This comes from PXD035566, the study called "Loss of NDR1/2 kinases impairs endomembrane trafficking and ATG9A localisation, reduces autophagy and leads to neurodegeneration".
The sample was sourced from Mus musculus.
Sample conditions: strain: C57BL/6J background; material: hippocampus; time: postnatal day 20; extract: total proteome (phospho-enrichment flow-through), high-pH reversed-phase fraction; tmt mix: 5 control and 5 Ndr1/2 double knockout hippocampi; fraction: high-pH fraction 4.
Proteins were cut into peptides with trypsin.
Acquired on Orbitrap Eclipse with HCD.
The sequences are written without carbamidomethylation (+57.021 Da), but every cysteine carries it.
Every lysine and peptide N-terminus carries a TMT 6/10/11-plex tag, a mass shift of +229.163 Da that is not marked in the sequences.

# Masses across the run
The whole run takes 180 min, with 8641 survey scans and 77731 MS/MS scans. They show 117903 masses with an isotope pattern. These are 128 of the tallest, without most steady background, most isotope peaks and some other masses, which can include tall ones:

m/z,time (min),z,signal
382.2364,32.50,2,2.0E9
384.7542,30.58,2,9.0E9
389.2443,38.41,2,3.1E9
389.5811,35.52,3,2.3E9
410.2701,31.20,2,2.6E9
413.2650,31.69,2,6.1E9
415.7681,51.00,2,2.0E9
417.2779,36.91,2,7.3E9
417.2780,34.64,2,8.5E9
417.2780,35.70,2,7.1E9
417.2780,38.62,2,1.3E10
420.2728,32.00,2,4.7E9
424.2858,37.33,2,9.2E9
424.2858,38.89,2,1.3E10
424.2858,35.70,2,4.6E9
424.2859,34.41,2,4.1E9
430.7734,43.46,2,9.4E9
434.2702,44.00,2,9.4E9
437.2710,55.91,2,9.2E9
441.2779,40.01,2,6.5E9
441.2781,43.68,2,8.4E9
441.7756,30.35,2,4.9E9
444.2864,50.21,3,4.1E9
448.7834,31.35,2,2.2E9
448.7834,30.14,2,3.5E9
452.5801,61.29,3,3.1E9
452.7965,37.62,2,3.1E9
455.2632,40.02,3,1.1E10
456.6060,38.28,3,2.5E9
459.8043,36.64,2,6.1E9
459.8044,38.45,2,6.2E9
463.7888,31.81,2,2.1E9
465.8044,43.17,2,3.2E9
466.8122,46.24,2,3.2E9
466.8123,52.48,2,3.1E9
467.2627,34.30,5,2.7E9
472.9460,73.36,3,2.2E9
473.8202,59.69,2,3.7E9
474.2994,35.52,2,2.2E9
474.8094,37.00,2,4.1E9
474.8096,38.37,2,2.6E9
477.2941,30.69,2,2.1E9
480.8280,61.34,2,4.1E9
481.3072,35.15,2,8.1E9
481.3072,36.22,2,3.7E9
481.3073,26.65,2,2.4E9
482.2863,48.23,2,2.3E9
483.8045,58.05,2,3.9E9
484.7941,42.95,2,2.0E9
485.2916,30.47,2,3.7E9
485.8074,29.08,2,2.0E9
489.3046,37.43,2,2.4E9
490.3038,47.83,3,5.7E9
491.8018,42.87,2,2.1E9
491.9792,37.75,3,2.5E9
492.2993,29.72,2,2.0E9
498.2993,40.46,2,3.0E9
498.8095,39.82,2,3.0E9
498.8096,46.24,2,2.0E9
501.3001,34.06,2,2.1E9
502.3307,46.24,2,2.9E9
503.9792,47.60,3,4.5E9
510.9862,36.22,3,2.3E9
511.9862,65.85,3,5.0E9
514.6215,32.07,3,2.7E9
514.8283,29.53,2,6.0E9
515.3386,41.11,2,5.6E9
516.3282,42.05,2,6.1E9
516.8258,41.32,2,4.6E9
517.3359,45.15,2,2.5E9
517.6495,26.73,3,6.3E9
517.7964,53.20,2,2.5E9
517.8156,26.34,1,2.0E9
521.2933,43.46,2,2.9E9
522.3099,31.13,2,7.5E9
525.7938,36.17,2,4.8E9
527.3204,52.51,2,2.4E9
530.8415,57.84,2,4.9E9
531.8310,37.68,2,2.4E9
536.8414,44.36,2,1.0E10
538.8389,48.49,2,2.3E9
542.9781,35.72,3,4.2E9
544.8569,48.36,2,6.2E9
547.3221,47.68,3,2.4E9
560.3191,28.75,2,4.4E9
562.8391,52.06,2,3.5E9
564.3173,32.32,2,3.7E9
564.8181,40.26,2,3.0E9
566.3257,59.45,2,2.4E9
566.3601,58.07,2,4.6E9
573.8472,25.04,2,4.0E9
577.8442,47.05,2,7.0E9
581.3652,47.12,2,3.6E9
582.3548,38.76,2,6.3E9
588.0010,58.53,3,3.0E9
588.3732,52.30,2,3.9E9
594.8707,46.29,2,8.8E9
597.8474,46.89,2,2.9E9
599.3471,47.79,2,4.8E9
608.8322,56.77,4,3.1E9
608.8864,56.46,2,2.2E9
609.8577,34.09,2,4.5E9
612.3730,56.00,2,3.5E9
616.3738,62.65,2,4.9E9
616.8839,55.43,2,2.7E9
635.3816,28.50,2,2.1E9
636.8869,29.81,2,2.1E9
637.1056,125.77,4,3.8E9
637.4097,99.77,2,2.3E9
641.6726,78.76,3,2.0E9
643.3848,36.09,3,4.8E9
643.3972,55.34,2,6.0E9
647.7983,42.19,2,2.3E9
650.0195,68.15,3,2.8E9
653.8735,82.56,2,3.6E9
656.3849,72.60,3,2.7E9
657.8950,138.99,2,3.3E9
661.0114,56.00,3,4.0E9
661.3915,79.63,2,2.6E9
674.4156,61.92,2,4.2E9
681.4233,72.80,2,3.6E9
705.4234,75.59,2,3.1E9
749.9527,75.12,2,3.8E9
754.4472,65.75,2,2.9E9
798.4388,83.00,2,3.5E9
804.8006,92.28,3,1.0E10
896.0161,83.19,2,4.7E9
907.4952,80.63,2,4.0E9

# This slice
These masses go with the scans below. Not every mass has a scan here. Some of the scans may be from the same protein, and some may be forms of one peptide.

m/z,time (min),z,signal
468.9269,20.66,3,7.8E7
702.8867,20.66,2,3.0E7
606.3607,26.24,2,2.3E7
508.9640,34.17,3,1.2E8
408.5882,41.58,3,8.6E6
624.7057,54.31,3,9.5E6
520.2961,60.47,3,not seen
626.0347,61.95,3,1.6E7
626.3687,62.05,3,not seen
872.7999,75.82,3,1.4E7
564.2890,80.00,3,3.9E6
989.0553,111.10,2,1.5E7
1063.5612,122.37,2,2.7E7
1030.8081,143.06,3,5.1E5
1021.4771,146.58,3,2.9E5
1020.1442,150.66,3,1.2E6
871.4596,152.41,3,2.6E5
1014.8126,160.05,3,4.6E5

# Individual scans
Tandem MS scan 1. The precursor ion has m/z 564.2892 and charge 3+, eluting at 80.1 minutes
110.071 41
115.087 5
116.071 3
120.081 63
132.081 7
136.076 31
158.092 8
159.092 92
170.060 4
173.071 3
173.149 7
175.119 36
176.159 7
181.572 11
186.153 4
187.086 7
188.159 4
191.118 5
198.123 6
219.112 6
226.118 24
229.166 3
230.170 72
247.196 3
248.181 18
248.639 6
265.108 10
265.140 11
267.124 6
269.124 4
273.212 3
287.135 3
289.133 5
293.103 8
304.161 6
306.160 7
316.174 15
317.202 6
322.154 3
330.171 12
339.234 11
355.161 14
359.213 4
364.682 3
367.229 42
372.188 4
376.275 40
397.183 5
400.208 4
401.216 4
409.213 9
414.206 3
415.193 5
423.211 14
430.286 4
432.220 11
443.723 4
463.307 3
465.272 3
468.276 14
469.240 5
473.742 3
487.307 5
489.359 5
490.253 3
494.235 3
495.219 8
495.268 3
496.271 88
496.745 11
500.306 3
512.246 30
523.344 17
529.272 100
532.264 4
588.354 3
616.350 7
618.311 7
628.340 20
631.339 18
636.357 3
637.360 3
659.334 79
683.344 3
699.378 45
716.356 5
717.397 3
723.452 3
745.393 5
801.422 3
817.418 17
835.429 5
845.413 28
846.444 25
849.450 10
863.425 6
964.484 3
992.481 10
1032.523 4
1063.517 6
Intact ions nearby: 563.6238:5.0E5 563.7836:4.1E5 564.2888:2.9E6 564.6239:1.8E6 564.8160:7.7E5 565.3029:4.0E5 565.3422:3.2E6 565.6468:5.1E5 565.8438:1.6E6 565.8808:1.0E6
Leading candidate: HEYWFAVPQER
Assignment confidence: 0.99
Other contenders: none close
Marked peaks:
110.071	imm. H
120.081	imm. F
136.076	imm. Y
158.092	y1-NH3
159.092	imm. W
175.119	y1
191.118	int(FA-CO)
198.123	int(PQ-CO)
219.112	int(FA)
226.118	int(PQ)
230.170	whole tag
248.639	b2++
265.140	y4++
287.135	y2-NH3
304.161	y2
306.160	y5-NH3++
330.171	b3++
339.234	a1
355.161	int(PQE)
367.229	b1
414.206	y3-H2O
415.193	y3-NH3
423.211	b4++
432.220	y3
468.276	a2
496.271	b2
496.745	b5++
512.246	y4-NH3
529.272	y4
532.264	b6++
628.340	y5
631.339	a3
659.334	b3
699.378	y6
817.418	a4
845.413	b4
846.444	y7
964.484	a5
992.481	b5
1032.523	y8
1063.517	b6

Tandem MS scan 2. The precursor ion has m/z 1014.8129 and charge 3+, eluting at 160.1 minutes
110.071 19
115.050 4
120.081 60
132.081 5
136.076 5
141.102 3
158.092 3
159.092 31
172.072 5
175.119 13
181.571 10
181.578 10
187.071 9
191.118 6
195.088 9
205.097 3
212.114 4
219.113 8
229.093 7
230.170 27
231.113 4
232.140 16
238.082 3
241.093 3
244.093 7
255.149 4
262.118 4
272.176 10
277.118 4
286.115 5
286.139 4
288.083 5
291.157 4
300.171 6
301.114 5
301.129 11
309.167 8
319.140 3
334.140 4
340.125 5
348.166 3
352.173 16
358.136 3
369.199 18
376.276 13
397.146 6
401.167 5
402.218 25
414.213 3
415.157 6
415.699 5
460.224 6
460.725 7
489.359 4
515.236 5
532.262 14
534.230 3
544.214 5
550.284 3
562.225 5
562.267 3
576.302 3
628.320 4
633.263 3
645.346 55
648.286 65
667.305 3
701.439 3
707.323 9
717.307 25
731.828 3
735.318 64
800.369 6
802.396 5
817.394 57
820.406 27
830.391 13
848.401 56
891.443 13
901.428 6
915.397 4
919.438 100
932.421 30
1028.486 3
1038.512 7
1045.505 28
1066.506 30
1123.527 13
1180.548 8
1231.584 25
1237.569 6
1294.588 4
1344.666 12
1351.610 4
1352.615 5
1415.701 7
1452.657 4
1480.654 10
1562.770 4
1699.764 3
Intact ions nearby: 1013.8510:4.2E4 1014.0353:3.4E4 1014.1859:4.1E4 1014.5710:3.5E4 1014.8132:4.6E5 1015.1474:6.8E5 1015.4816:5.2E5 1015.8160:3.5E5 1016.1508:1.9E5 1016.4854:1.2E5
Leading candidate: GDMDSLAFGGGGGEFALWLDGDLYHGR
Assignment confidence: 0.99
Other contenders: none close
Marked peaks:
110.071	imm. H
115.050	int(GG)
120.081	imm. F
136.076	imm. Y
158.092	y1-NH3
159.092	imm. W
172.072	int(GGG)
175.119	y1
187.071	int(GE)
191.118	int(AF-CO)
195.088	int(HG)
205.097	int(FG)
219.113	int(AF)
229.093	int(GGGG)
230.170	whole tag
232.140	y2
244.093	int(GGE)
262.118	int(FGG)
272.176	int(LW-CO)
277.118	int(EF)
286.139	int(LDG)
288.083	int(DGD)
300.171	int(LW)
301.114	int(GGGE)
301.129	int(YH)
319.140	int(FGGG)
334.140	int(GEF)
352.173	y3-NH3
369.199	y3
401.167	int(LDGD)
402.218	b2
414.213	int(LYH)
515.236	y4-NH3
532.262	y4
628.320	y5-NH3
645.346	y5
648.286	b4
707.323	a5
717.307	b5-H2O
735.318	b5
800.369	y7-NH3
817.394	y7
820.406	a6
830.391	b6-H2O
848.401	b6
891.443	a7
901.428	b7-H2O
915.397	y8-NH3
919.438	b7
932.421	y8
1028.486	y9-NH3
1038.512	a8
1045.505	y9
1066.506	b8
1123.527	b9
1180.548	b10
1231.584	y10
1237.569	b11
1294.588	b12
1344.666	y11
1351.610	b13
1352.615	b13 isotope
1415.701	y12
1452.657	a14
1480.654	b14
1562.770	y13

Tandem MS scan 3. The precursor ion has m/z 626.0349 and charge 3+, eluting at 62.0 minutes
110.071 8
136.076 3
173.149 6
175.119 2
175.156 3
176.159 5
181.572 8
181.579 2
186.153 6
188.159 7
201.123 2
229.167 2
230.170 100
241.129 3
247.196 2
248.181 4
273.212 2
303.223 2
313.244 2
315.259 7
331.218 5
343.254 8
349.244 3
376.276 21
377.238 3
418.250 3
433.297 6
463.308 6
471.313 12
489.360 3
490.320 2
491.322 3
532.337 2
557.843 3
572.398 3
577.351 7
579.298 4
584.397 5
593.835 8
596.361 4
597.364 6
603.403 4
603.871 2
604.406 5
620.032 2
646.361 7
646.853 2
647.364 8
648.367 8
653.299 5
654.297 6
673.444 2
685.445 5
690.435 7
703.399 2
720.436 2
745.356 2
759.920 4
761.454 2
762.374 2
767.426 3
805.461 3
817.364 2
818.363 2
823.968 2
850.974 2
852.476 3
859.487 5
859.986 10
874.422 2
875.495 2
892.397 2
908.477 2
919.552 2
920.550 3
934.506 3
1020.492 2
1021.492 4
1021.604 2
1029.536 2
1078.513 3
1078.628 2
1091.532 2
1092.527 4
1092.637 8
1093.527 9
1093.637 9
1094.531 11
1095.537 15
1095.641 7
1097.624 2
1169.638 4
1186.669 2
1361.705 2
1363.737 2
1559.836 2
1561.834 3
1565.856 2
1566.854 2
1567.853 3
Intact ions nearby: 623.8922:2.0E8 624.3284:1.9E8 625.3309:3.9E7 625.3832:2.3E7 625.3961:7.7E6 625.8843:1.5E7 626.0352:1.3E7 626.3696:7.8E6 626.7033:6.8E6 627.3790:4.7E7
Leading candidate: LQITTREDINSK
Assignment confidence: 0.99
Other contenders: none close
Marked peaks:
230.170	whole tag
315.259	a1
343.254	b1
376.276	y1
463.308	y2
471.313	b2
577.351	y3
584.397	b3
593.835	b8++
620.032	precursor-H2O+++
646.853	y9++
685.445	b4
690.435	y4
703.399	y10++
767.426	y11++
805.461	y5
934.506	y6
1169.638	b8-NH3
1186.669	b8

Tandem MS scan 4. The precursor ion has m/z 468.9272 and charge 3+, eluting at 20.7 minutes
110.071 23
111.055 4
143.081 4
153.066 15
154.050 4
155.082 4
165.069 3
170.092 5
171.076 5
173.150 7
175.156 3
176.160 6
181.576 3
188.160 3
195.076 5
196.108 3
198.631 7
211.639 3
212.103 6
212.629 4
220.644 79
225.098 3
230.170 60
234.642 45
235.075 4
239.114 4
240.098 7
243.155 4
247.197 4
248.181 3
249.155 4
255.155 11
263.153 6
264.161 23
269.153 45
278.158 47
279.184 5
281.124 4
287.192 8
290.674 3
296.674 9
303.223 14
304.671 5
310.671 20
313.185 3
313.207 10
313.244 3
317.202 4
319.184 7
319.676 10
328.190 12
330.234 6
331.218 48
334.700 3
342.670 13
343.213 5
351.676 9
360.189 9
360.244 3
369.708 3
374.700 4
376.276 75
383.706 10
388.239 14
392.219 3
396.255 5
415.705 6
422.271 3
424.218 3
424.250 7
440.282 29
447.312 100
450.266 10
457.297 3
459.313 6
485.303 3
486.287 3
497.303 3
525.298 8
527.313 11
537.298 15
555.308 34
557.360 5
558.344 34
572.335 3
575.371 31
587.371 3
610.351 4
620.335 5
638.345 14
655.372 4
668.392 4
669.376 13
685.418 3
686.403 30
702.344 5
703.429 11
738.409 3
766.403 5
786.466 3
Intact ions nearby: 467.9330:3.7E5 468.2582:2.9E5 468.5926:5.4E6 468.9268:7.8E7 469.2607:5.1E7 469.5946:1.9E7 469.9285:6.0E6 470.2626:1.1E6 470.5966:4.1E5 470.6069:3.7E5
Leading candidate: THSM[Oxidation]QQAK
Assignment confidence: 0.99
Other contenders: none close
Marked peaks:
110.071	imm. H
225.098	int(HS)
230.170	whole tag
234.642	b2++
235.075	int(SM[Oxidation])
269.153	b3-H2O++
278.158	b3++
303.223	a1
331.218	b1
342.670	b4-H2O++
351.676	b4++
376.276	y1
415.705	b5++
440.282	a2
447.312	y2
450.266	b2-H2O
527.313	a3
537.298	b3-H2O
555.308	b3
557.360	y3-H2O
558.344	y3-NH3
575.371	y3
638.345	b4-CH4SO
685.418	y4-H2O
686.403	y4-NH3
702.344	b4
703.429	y4
766.403	b5-CH4SO
786.466	y5-CH4SO

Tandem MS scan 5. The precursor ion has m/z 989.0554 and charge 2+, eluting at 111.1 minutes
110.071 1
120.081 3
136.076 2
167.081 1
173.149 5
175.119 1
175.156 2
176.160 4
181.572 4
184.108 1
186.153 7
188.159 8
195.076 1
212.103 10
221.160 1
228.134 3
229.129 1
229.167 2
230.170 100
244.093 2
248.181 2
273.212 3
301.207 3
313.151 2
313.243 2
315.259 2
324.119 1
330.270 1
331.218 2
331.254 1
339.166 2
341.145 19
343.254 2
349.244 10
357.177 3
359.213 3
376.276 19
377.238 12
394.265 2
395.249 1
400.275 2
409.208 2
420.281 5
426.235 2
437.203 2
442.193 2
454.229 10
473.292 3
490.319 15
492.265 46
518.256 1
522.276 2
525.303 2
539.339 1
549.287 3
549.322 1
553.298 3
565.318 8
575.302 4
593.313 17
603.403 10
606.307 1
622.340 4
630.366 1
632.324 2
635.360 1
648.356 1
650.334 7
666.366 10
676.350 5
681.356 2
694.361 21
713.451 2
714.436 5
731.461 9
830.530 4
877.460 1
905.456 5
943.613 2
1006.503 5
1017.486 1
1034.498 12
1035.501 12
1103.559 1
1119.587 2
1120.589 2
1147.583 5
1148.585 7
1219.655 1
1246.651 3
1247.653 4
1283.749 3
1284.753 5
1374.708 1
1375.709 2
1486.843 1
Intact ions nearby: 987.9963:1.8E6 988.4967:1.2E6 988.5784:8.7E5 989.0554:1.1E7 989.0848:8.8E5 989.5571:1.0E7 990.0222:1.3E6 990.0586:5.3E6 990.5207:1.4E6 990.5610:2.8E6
Leading candidate: FDTTPNELVQLNK
Assignment confidence: 0.99
Other contenders: none close
Marked peaks:
120.081	imm. F
184.108	int(PN-CO)
212.103	int(PN)
228.134	int(VQ)
230.170	whole tag
244.093	int(NE)
313.151	int(TPN)
339.166	int(NEL-H2O)
341.145	int(PNE)
349.244	a1
357.177	int(NEL)
376.276	y1
377.238	b1
442.193	int(TPNE)
454.229	int(PNEL)
473.292	y2-NH3
490.319	y2
492.265	b2
553.298	int(PNELV)
565.318	a3
575.302	b3-H2O
593.313	b3
603.403	y3
666.366	a4
676.350	b4-H2O
681.356	int(PNELVQ)
694.361	b4
713.451	y4-H2O
714.436	y4-NH3
731.461	y4
830.530	y5
877.460	a6
905.456	b6
943.613	y6
1006.503	a7
1034.498	b7
1035.501	b7 isotope
1119.587	a8
1120.589	a8 isotope
1147.583	b8
1148.585	b8 isotope
1246.651	b9
1247.653	b9 isotope
1283.749	y9
1374.708	b10

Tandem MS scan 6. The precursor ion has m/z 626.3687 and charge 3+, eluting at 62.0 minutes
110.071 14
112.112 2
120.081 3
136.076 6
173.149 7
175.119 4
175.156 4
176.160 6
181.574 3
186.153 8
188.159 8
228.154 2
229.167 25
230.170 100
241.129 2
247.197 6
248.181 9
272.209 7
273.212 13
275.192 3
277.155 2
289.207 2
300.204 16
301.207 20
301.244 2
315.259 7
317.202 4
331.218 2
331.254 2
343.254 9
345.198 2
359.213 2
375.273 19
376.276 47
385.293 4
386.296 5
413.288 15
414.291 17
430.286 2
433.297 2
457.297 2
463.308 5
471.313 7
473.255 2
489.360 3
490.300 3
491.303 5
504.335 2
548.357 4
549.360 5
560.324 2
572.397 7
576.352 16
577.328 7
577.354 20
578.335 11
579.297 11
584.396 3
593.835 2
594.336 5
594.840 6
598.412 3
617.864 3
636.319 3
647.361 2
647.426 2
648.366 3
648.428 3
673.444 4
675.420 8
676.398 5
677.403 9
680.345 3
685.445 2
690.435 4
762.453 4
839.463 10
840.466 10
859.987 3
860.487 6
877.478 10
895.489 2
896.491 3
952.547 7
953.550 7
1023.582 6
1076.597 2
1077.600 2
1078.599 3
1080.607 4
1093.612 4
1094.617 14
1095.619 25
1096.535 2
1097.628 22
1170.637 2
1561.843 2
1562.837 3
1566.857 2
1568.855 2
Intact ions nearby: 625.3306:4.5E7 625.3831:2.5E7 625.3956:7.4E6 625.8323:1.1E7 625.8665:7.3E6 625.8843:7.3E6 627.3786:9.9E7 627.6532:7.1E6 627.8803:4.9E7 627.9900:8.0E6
Leading candidate: LQITTREDINSK picked at isotope +1
Assignment confidence: 0.90
Other contenders: none close
Marked peaks:
230.170	whole tag
315.259	a1
343.254	b1
376.276	y1
463.308	y2
471.313	b2
560.324	y3-NH3
577.354	y3
584.396	b3
593.835	b8++
594.336	b8++ isotope
594.840	b8++ 2nd isotope
685.445	b4
690.435	y4

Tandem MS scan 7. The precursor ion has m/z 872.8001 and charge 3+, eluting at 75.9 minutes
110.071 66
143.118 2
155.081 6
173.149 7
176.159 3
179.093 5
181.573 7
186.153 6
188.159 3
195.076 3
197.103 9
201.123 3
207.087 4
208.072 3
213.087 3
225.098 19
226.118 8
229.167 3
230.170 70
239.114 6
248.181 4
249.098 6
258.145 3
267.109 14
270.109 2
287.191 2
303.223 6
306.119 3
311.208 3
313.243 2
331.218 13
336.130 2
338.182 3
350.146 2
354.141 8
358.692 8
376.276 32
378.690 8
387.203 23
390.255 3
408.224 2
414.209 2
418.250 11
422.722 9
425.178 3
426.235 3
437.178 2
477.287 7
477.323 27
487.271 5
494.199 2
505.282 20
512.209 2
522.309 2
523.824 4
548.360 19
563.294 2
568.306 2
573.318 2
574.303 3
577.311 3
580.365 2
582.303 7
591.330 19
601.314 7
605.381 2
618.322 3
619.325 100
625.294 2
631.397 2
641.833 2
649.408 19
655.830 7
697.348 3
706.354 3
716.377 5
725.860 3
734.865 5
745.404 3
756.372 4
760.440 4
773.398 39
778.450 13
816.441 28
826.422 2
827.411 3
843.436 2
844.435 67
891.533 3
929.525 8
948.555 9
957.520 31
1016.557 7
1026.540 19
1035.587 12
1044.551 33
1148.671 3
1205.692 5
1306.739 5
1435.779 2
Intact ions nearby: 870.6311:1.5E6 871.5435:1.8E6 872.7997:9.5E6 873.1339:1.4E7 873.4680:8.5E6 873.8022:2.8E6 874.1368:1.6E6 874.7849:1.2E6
Leading candidate: TSSNPGALSHETGLSGLETATK
Assignment confidence: 0.99
Other contenders: none close
Marked peaks:
110.071	imm. H
155.081	int(PG)
197.103	int(SH-CO)
201.123	int(LS)
207.087	int(SH-H2O)
225.098	int(SH)
226.118	int(PGA)
230.170	whole tag
239.114	int(HE-CO)
249.098	int(HE-H2O)
258.145	int(GLS)
267.109	int(HE)
303.223	a1
331.218	b1
336.130	int(SHE-H2O)
338.182	int(LSH)
354.141	int(SHE)
376.276	y1
390.255	a2
418.250	b2
425.178	int(HETG)
426.235	int(PGALS)
477.287	a3
477.323	y2
487.271	b3-H2O
505.282	b3
548.360	y3
563.294	int(PGALSH)
582.303	b10-H2O++
591.330	a4
601.314	b4-H2O
619.325	b4
631.397	y4-H2O
649.408	y4
655.830	b11++
697.348	b12-H2O++
706.354	b12++
716.377	b5
725.860	b13-H2O++
734.865	b13++
745.404	a6
756.372	b6-NH3
760.440	y5-H2O
773.398	b6
778.450	y5
816.441	a7
826.422	b7-H2O
827.411	b7-NH3
844.435	b7
891.533	y6
929.525	a8
948.555	y7
957.520	b8
1016.557	a9
1026.540	b9-H2O
1035.587	y8
1044.551	b9
1148.671	y9
1205.692	y10
1306.739	y11
1435.779	y12

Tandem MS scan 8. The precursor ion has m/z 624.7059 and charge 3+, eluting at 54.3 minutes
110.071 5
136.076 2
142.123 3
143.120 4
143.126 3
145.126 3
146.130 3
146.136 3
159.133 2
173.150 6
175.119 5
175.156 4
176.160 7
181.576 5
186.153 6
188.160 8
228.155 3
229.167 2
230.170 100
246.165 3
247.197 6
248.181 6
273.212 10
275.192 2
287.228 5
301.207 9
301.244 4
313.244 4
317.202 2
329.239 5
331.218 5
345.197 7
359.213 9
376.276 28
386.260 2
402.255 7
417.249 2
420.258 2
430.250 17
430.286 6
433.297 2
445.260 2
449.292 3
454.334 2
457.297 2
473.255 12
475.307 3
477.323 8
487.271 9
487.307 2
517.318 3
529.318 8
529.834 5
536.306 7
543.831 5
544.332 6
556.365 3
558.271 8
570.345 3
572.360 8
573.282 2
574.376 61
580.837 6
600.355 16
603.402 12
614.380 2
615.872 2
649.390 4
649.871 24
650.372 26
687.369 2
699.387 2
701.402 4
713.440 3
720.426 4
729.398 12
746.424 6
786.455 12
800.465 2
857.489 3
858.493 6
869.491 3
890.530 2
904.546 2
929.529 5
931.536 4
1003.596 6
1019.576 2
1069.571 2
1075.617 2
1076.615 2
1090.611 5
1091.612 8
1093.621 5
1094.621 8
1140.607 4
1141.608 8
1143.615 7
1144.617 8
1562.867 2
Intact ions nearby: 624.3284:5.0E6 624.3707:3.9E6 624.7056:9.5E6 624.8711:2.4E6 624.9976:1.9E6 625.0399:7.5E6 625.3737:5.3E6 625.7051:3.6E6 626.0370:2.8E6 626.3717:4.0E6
Leading candidate: AEGLEKPDPTK
Assignment confidence: 0.99
Other contenders: none close
Marked peaks:
230.170	whole tag
273.212	a1
301.207	b1
376.276	y1
402.255	a2
430.250	b2
477.323	y2
487.271	b3
543.831	b6++
544.332	b6++ isotope
556.365	y3-H2O
570.345	int(KPD)
572.360	y6++
574.376	y3
600.355	b4
649.871	b8++
650.372	b8++ isotope
699.387	int(EKPD)
701.402	a5
729.398	b5
786.455	y5
Another precursor seems to contribute: EAVAICK/2 at m/z 624.87, with b3 529.318, y2 536.306, y3 649.390, b5 713.440, y4 720.426, y6 890.530

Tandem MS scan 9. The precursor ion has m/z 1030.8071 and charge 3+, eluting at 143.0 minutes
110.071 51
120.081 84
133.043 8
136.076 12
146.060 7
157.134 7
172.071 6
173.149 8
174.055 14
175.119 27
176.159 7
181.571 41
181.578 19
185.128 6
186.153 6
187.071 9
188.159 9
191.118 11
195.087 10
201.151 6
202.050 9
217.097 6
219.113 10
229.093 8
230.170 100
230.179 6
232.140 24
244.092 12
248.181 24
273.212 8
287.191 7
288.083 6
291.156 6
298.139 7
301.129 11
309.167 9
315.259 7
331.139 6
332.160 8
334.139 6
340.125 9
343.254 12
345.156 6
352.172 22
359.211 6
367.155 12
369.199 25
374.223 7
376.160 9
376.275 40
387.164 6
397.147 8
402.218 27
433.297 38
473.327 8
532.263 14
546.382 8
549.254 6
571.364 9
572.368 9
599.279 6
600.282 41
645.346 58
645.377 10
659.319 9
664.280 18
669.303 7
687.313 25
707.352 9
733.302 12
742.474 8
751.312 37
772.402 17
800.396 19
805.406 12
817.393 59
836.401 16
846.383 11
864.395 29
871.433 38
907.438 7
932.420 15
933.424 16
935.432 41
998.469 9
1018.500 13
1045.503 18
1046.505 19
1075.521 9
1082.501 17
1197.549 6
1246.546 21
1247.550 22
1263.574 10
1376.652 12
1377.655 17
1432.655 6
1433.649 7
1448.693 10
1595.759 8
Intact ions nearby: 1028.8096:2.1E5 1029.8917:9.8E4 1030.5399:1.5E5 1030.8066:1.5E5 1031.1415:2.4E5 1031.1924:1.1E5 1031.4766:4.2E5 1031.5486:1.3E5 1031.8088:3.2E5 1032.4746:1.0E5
Against scan 2, this peptide measures about 47.98 Da heavier. The peaks in common include that scan's y1, y2, y3, y4, y5, y7, y8 and y9.
Leading candidate: GDM[Oxidation]DSLAFGGGGGEFALW[Dioxidation]LDGDLYHGR
Assignment confidence: 0.90
Other contenders: none close
Marked peaks:
110.071	imm. H
120.081	imm. F
136.076	imm. Y
157.134	int(LA-CO)
172.071	int(GGG)
175.119	y1
185.128	int(LA)
187.071	int(GE)
191.118	int(AF-CO)
195.087	int(HG)
219.113	int(AF)
229.093	int(GGGG)
230.170	whole tag
232.140	y2
244.092	int(GGE)
287.191	b1
288.083	int(DGD)
301.129	int(YH)
332.160	int(LW[Dioxidation])
334.139	int(GEF)
352.172	y3-NH3
369.199	y3
374.223	a2
402.218	b2
532.263	y4
549.254	b3
600.282	b4-CH4SO
645.346	y5
664.280	b4
687.313	b5-CH4SO
733.302	b5-H2O
751.312	b5
800.396	b6-CH4SO
817.393	y7
836.401	a6
846.383	b6-H2O
864.395	b6
871.433	b7-CH4SO
907.438	a7
932.420	y8
933.424	y8 isotope
935.432	b7
1018.500	b8-CH4SO
1045.503	y9
1046.505	y9 isotope
1075.521	b9-CH4SO
1082.501	b8
1246.546	y10-NH3
1247.550	y10-NH3 isotope
1263.574	y10
1376.652	y11
1377.655	y11 isotope
1432.655	b14-CH4SO
1433.649	b14-CH4SO isotope

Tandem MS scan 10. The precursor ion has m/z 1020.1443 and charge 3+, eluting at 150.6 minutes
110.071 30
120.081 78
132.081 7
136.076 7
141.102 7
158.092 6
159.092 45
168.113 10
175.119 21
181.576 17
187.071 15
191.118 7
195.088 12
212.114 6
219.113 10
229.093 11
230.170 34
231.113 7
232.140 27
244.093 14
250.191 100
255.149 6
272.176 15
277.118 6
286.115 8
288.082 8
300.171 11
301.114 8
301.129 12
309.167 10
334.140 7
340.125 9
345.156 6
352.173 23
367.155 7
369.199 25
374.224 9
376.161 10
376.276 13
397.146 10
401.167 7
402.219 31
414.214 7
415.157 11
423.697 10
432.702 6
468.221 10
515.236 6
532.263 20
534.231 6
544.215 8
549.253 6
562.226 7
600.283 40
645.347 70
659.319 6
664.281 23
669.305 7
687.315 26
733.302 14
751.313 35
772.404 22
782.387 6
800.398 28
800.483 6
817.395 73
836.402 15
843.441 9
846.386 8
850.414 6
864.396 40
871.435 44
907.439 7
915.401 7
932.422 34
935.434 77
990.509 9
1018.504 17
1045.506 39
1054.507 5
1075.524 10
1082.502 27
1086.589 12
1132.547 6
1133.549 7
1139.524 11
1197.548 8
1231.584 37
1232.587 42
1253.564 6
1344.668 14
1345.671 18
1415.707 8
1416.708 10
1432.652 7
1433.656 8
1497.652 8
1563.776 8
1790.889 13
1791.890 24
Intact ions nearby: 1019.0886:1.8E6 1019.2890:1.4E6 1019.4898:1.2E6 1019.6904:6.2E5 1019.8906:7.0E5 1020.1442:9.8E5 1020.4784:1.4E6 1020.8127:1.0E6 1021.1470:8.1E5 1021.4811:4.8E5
Against scan 2, this peptide measures about 15.99 Da heavier. The peaks in common include scan 2's y4, y5, y7, y8, y9, y10, y11 and y12. Moved by the same mass: scan 2's b4 to 664.281, b5 to 751.313, b6 to 864.396, b7 to 935.434, b8 to 1082.502.
Leading candidate: GDM[Oxidation]DSLAFGGGGGEFALWLDGDLYHGR
Assignment confidence: 0.99
Other contenders: none close
Marked peaks:
110.071	imm. H
120.081	imm. F
136.076	imm. Y
158.092	y1-NH3
159.092	imm. W
175.119	y1
187.071	int(GE)
191.118	int(AF-CO)
195.088	int(HG)
219.113	int(AF)
229.093	int(GGGG)
230.170	whole tag
232.140	y2
244.093	int(GGE)
272.176	int(LW-CO)
277.118	int(EF)
288.082	int(DGD)
300.171	int(LW)
301.114	int(GGGE)
301.129	int(YH)
334.140	int(GEF)
352.173	y3-NH3
369.199	y3
374.224	a2
401.167	int(LDGD)
402.219	b2
414.214	int(LYH)
515.236	y4-NH3
532.263	y4
549.253	b3
600.283	b4-CH4SO
645.347	y5
664.281	b4
687.315	b5-CH4SO
733.302	b5-H2O
751.313	b5
800.398	b6-CH4SO
817.395	y7
836.402	a6
846.386	b6-H2O
864.396	b6
871.435	b7-CH4SO
907.439	a7
915.401	y8-NH3
932.422	y8
935.434	b7
1018.504	b8-CH4SO
1045.506	y9
1054.507	a8
1075.524	b9-CH4SO
1082.502	b8
1132.547	b10-CH4SO
1133.549	b10-CH4SO isotope
1139.524	b9
1231.584	y10
1232.587	y10 isotope
1253.564	b11
1344.668	y11
1345.671	y11 isotope
1415.707	y12
1416.708	y12 isotope
1432.652	b14-CH4SO
1433.656	b26-H2O++

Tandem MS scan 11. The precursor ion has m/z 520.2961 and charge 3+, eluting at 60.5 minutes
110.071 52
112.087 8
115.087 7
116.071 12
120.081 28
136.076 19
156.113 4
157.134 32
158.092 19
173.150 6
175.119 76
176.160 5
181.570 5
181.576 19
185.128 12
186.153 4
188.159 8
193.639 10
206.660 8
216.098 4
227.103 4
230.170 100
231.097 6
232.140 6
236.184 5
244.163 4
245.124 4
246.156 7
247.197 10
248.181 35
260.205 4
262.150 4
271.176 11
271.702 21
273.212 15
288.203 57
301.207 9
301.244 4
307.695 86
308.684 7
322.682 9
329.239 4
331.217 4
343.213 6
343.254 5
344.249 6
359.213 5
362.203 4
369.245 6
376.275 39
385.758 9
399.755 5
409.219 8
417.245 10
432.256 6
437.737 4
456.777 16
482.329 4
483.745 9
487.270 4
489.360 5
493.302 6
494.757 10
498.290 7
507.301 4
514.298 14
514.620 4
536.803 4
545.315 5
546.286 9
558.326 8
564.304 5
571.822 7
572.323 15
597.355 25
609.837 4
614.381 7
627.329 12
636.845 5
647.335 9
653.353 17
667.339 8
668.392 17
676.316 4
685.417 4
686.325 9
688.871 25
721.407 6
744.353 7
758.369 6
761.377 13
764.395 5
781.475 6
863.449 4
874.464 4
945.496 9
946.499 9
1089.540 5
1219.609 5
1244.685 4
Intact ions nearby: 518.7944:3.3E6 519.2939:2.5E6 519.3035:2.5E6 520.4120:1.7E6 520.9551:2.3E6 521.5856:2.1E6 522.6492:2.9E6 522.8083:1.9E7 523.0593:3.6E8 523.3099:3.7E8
Leading candidate: RIDALNTEELR
Assignment confidence: 0.99
Other contenders: none close
Marked peaks:
112.087	imm. R-NH3
158.092	y1-NH3
175.119	y1
193.639	b1++
230.170	whole tag
271.176	y2-NH3
288.203	y2
307.695	b3++
343.213	b4++
399.755	b5++
417.245	y3
437.737	y7++
456.777	b6++
482.329	b2-NH3
498.290	b7-H2O++
507.301	b7++
514.298	precursor-H2O+++
514.620	precursor-NH3+++
546.286	y4
571.822	b8++
597.355	b3-NH3
614.381	b3
647.335	y5
668.392	b4-NH3
685.417	b4
744.353	y6-NH3
761.377	y6
781.475	b5-NH3
874.464	y7
945.496	y8
946.499	y8 isotope

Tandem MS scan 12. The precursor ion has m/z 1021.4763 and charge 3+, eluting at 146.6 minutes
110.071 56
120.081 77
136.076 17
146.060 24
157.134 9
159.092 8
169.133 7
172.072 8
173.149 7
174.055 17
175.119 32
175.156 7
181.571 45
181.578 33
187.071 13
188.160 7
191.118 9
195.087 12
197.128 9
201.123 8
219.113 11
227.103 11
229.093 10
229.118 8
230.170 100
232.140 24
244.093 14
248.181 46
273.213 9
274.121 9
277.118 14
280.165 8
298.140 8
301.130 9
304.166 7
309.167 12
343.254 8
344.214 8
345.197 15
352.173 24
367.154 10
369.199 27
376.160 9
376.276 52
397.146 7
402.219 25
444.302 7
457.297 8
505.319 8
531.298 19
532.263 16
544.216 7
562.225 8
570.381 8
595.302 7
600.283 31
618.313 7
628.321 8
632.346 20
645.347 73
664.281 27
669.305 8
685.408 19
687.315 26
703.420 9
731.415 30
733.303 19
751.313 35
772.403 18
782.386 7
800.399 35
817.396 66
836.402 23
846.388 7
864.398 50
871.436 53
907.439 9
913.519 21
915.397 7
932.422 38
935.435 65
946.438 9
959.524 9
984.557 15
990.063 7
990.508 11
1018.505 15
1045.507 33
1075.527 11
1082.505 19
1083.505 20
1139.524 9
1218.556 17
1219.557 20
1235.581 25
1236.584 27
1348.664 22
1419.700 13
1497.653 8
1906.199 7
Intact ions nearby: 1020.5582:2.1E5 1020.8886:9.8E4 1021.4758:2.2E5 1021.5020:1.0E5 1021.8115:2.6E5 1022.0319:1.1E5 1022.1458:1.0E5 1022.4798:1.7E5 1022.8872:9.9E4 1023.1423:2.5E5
Relative to scan 10, the neutral mass is about 4.00 Da heavier. Recurring here: scan 10's y1, y2, y3, y4, y5, y7, y8 and y9. Moved by the same mass: that scan's y10 to 1235.581, y11 to 1348.664, y12 to 1419.700.
Leading candidate: GDM[Oxidation]DSLAFGGGGGEFALW[Trp->Kynurenin]LDGDLYHGR
Assignment confidence: 0.90
Other contenders: none close
Marked peaks:
110.071	imm. H
120.081	imm. F
136.076	imm. Y
159.092	imm. W
172.072	int(GGG)
175.119	y1
187.071	int(GE)
191.118	int(AF-CO)
195.087	int(HG)
201.123	int(SL)
219.113	int(AF)
229.093	int(GGGG)
229.118	int(LD)
230.170	whole tag
232.140	y2
244.093	int(GGE)
277.118	int(EF)
301.130	int(YH)
304.166	int(LW[Trp->Kynurenin])
352.173	y3-NH3
369.199	y3
402.219	b2
532.263	y4
600.283	b4-CH4SO
628.321	y5-NH3
645.347	y5
664.281	b4
687.315	b5-CH4SO
733.303	b5-H2O
751.313	b5
800.399	b6-CH4SO
817.396	y7
836.402	a6
846.388	b6-H2O
864.398	b6
871.436	b7-CH4SO
907.439	a7
915.397	y8-NH3
932.422	y8
935.435	b7
1018.505	b8-CH4SO
1045.507	y9
1075.527	b9-CH4SO
1082.505	b8
1083.505	b8 isotope
1139.524	b9
1218.556	y10-NH3
1219.557	y10-NH3 isotope
1235.581	y10
1236.584	y10 isotope
1348.664	y11
1419.700	y12

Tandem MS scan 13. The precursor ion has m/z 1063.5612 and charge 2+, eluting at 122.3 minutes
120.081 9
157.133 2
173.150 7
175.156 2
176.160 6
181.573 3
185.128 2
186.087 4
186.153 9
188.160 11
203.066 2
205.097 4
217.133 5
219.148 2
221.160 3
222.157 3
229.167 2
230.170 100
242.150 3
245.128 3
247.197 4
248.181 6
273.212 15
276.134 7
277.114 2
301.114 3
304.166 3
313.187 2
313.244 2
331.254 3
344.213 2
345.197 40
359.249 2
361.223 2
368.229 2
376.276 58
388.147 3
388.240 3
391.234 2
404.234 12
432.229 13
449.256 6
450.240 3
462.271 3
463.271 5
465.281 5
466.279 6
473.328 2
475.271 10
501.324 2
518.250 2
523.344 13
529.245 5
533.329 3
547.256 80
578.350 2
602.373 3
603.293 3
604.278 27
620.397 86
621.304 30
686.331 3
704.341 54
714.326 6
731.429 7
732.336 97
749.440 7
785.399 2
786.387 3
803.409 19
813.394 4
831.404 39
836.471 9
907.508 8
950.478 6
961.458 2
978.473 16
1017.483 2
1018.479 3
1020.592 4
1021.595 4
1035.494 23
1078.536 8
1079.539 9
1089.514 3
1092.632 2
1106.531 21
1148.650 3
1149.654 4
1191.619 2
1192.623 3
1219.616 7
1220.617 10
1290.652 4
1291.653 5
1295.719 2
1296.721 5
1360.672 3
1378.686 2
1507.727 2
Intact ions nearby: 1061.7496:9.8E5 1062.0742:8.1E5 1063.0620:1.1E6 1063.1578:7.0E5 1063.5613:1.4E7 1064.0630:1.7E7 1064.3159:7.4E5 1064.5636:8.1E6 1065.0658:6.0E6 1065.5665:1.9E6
Leading candidate: DSDGQVFGALASEPFK
Assignment confidence: 0.99
Other contenders: none close
Marked peaks:
120.081	imm. F
157.133	int(AL-CO)
185.128	int(AL)
186.087	int(GQ)
203.066	int(SD)
205.097	int(FG)
217.133	int(PF-CO)
230.170	whole tag
242.150	int(GAL)
245.128	int(PF)
276.134	int(FGA)
301.114	int(DGQ)
304.166	int(VFG)
313.187	int(GALA)
345.197	b1
359.249	y1-NH3
376.276	y1
388.147	int(SDGQ)
404.234	a2
432.229	b2
523.344	y2
529.245	b3-H2O
547.256	b3
604.278	b4
620.397	y3
704.341	a5
714.326	b5-H2O
731.429	y4-H2O
732.336	b5
749.440	y4
803.409	a6
813.394	b6-H2O
831.404	b6
836.471	y5
907.508	y6
950.478	a7
978.473	b7
1017.483	b8-H2O
1020.592	y7
1021.595	y7 isotope
1035.494	b8
1078.536	a9
1079.539	a9 isotope
1089.514	b9-NH3
1106.531	b9
1148.650	y9
1149.654	y9 isotope
1191.619	a10
1192.623	a10 isotope
1219.616	b10
1220.617	b10 isotope
1290.652	b11
1291.653	b11 isotope
1295.719	y10

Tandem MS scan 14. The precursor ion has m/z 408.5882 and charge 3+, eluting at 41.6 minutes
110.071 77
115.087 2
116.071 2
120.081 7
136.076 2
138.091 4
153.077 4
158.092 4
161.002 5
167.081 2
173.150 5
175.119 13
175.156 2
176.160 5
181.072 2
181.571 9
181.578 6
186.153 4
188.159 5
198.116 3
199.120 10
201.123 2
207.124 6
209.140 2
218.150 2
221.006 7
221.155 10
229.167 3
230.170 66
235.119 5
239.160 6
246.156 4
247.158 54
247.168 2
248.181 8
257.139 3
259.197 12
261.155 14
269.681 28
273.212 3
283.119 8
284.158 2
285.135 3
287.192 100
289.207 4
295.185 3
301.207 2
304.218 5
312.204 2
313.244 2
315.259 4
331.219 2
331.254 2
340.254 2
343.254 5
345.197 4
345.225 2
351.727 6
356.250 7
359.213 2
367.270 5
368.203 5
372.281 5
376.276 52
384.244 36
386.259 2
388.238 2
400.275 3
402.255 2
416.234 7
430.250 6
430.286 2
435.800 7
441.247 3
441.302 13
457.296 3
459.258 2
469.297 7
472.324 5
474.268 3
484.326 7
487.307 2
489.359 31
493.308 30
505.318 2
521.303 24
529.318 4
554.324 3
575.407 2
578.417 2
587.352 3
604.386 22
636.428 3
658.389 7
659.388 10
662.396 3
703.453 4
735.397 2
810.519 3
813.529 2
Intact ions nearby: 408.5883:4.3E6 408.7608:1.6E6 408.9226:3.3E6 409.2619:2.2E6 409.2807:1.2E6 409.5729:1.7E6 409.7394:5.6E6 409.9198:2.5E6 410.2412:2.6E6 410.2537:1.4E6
Leading candidate: GPHVDLK
Assignment confidence: 0.98
Other contenders: none close
Marked peaks:
110.071	imm. H
207.124	int(PH-CO)
230.170	whole tag
235.119	int(PH)
259.197	a1
261.155	b3++
287.192	b1
356.250	a2
368.203	b5++
376.276	y1
384.244	b2
489.359	y2
493.308	a3
521.303	b3
604.386	y3
703.453	y4
735.397	b5

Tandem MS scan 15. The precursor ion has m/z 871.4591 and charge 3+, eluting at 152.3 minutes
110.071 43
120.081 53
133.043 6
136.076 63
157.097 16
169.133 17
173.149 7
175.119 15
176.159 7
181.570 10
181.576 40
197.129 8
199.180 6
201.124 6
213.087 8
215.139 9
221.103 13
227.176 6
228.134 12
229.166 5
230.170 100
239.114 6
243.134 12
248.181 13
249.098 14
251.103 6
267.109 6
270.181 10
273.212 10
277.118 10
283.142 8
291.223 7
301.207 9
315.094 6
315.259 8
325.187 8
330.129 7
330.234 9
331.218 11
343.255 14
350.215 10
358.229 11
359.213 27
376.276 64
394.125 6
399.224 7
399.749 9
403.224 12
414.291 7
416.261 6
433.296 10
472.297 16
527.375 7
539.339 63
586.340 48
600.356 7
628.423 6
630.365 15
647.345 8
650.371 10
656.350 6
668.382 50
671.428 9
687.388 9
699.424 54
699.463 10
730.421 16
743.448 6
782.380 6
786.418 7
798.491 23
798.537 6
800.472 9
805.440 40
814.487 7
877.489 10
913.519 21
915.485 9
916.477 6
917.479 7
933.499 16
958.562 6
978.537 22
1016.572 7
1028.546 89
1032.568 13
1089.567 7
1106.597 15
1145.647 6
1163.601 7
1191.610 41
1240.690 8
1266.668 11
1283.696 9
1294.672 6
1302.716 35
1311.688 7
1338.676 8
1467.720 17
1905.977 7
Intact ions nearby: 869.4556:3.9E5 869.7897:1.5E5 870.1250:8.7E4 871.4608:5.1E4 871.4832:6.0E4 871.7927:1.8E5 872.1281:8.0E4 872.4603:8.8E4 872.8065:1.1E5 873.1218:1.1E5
Leading candidate: EINLVDDYFELVQHEYK
Assignment confidence: 0.99
Other contenders: none close
Marked peaks:
110.071	imm. H
120.081	imm. F
136.076	imm. Y
215.139	int(EL-CO)
228.134	int(IN)
230.170	whole tag
239.114	int(HE-CO)
243.134	int(EL)
249.098	int(HE-H2O)
267.109	int(HE)
277.118	int(FE)
330.129	int(VDD)
331.218	a1
359.213	b1
376.276	y1
394.125	int(DDY)
403.224	y4++
472.297	b2
539.339	y2
586.340	b3
650.371	y3-H2O
668.382	y3
671.428	a4
699.424	b4
798.491	b5
805.440	y4
913.519	b6
915.485	y5-H2O
916.477	y5-NH3
917.479	y5-NH3 isotope
933.499	y5
1028.546	b7
1032.568	y6
1145.647	y7
1191.610	b8
1338.676	b9
1467.720	b10

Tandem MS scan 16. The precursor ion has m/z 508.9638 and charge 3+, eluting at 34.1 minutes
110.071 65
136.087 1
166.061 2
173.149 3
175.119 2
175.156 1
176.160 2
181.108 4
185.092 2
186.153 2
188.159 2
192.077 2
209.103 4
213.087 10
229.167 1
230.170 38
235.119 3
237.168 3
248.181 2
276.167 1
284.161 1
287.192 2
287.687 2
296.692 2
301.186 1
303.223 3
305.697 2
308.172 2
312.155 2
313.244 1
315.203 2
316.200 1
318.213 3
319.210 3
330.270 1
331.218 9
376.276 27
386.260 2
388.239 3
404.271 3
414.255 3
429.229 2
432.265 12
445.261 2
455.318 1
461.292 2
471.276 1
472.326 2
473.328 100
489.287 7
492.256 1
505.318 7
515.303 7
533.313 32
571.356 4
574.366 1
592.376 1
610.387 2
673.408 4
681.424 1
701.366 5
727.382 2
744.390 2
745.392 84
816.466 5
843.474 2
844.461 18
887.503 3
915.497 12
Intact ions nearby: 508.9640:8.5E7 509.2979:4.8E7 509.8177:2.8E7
Leading candidate: TTTPDVAHPK
Assignment confidence: 0.99
Other contenders: none close
Marked peaks:
110.071	imm. H
181.108	int(AH-CO)
185.092	int(PD-CO)
209.103	int(AH)
213.087	int(PD)
230.170	whole tag
235.119	int(HP)
237.168	y2++
303.223	a1
305.697	y3++
308.172	int(VAH)
312.155	int(PDV)
331.218	b1
376.276	y1
404.271	a2
414.255	b2-H2O
432.265	b2
455.318	y2-H2O
473.328	y2
505.318	a3
515.303	b3-H2O
533.313	b3
592.376	y3-H2O
610.387	y3
681.424	y4
727.382	b5-H2O
745.392	b5
816.466	a6
844.461	b6
887.503	a7
915.497	b7

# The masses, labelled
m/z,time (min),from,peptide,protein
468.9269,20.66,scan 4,THSM[Oxidation]QQAK,Oxr1
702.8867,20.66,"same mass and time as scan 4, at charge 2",THSM[Oxidation]QQAK,Oxr1
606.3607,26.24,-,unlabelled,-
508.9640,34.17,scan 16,TTTPDVAHPK,Oxr1
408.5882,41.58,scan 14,GPHVDLK,Ahnak2
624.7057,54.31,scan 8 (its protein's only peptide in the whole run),AEGLEKPDPTK,Zcchc17 (rests on one peptide)
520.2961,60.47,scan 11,RIDALNTEELR,Oxr1
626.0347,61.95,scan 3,LQITTREDINSK,Oxr1
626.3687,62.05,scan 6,LQITTREDINSK picked at isotope +1,Oxr1
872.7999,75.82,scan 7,TSSNPGALSHETGLSGLETATK,Oxr1
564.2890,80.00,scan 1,HEYWFAVPQER,Oxr1
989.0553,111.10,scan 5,FDTTPNELVQLNK,Oxr1
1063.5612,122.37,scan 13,DSDGQVFGALASEPFK,Oxr1
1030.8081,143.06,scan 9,GDM[Oxidation]DSLAFGGGGGEFALW[Dioxidation]LDGDLYHGR,Oxr1
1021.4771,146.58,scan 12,GDM[Oxidation]DSLAFGGGGGEFALW[Trp->Kynurenin]LDGDLYHGR,Oxr1
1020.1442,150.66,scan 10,GDM[Oxidation]DSLAFGGGGGEFALWLDGDLYHGR,Oxr1
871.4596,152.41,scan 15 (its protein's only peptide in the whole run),EINLVDDYFELVQHEYK,Tnfaip3 (rests on one peptide)
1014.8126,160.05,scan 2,GDMDSLAFGGGGGEFALWLDGDLYHGR,Oxr1

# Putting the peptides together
- Scans 1, 2, 3, 4, 5, 6, 7, 9, 10, 11, 12, 13 and 16: 9 peptides of Oxidation resistance protein 1 (Oxr1, Q4KMM3). These scans cover residues 115-127, 174-183, 394-415, 501-508, 581-591, 655-665, 671-682, 761-776 and 811-837 of its 866 residues.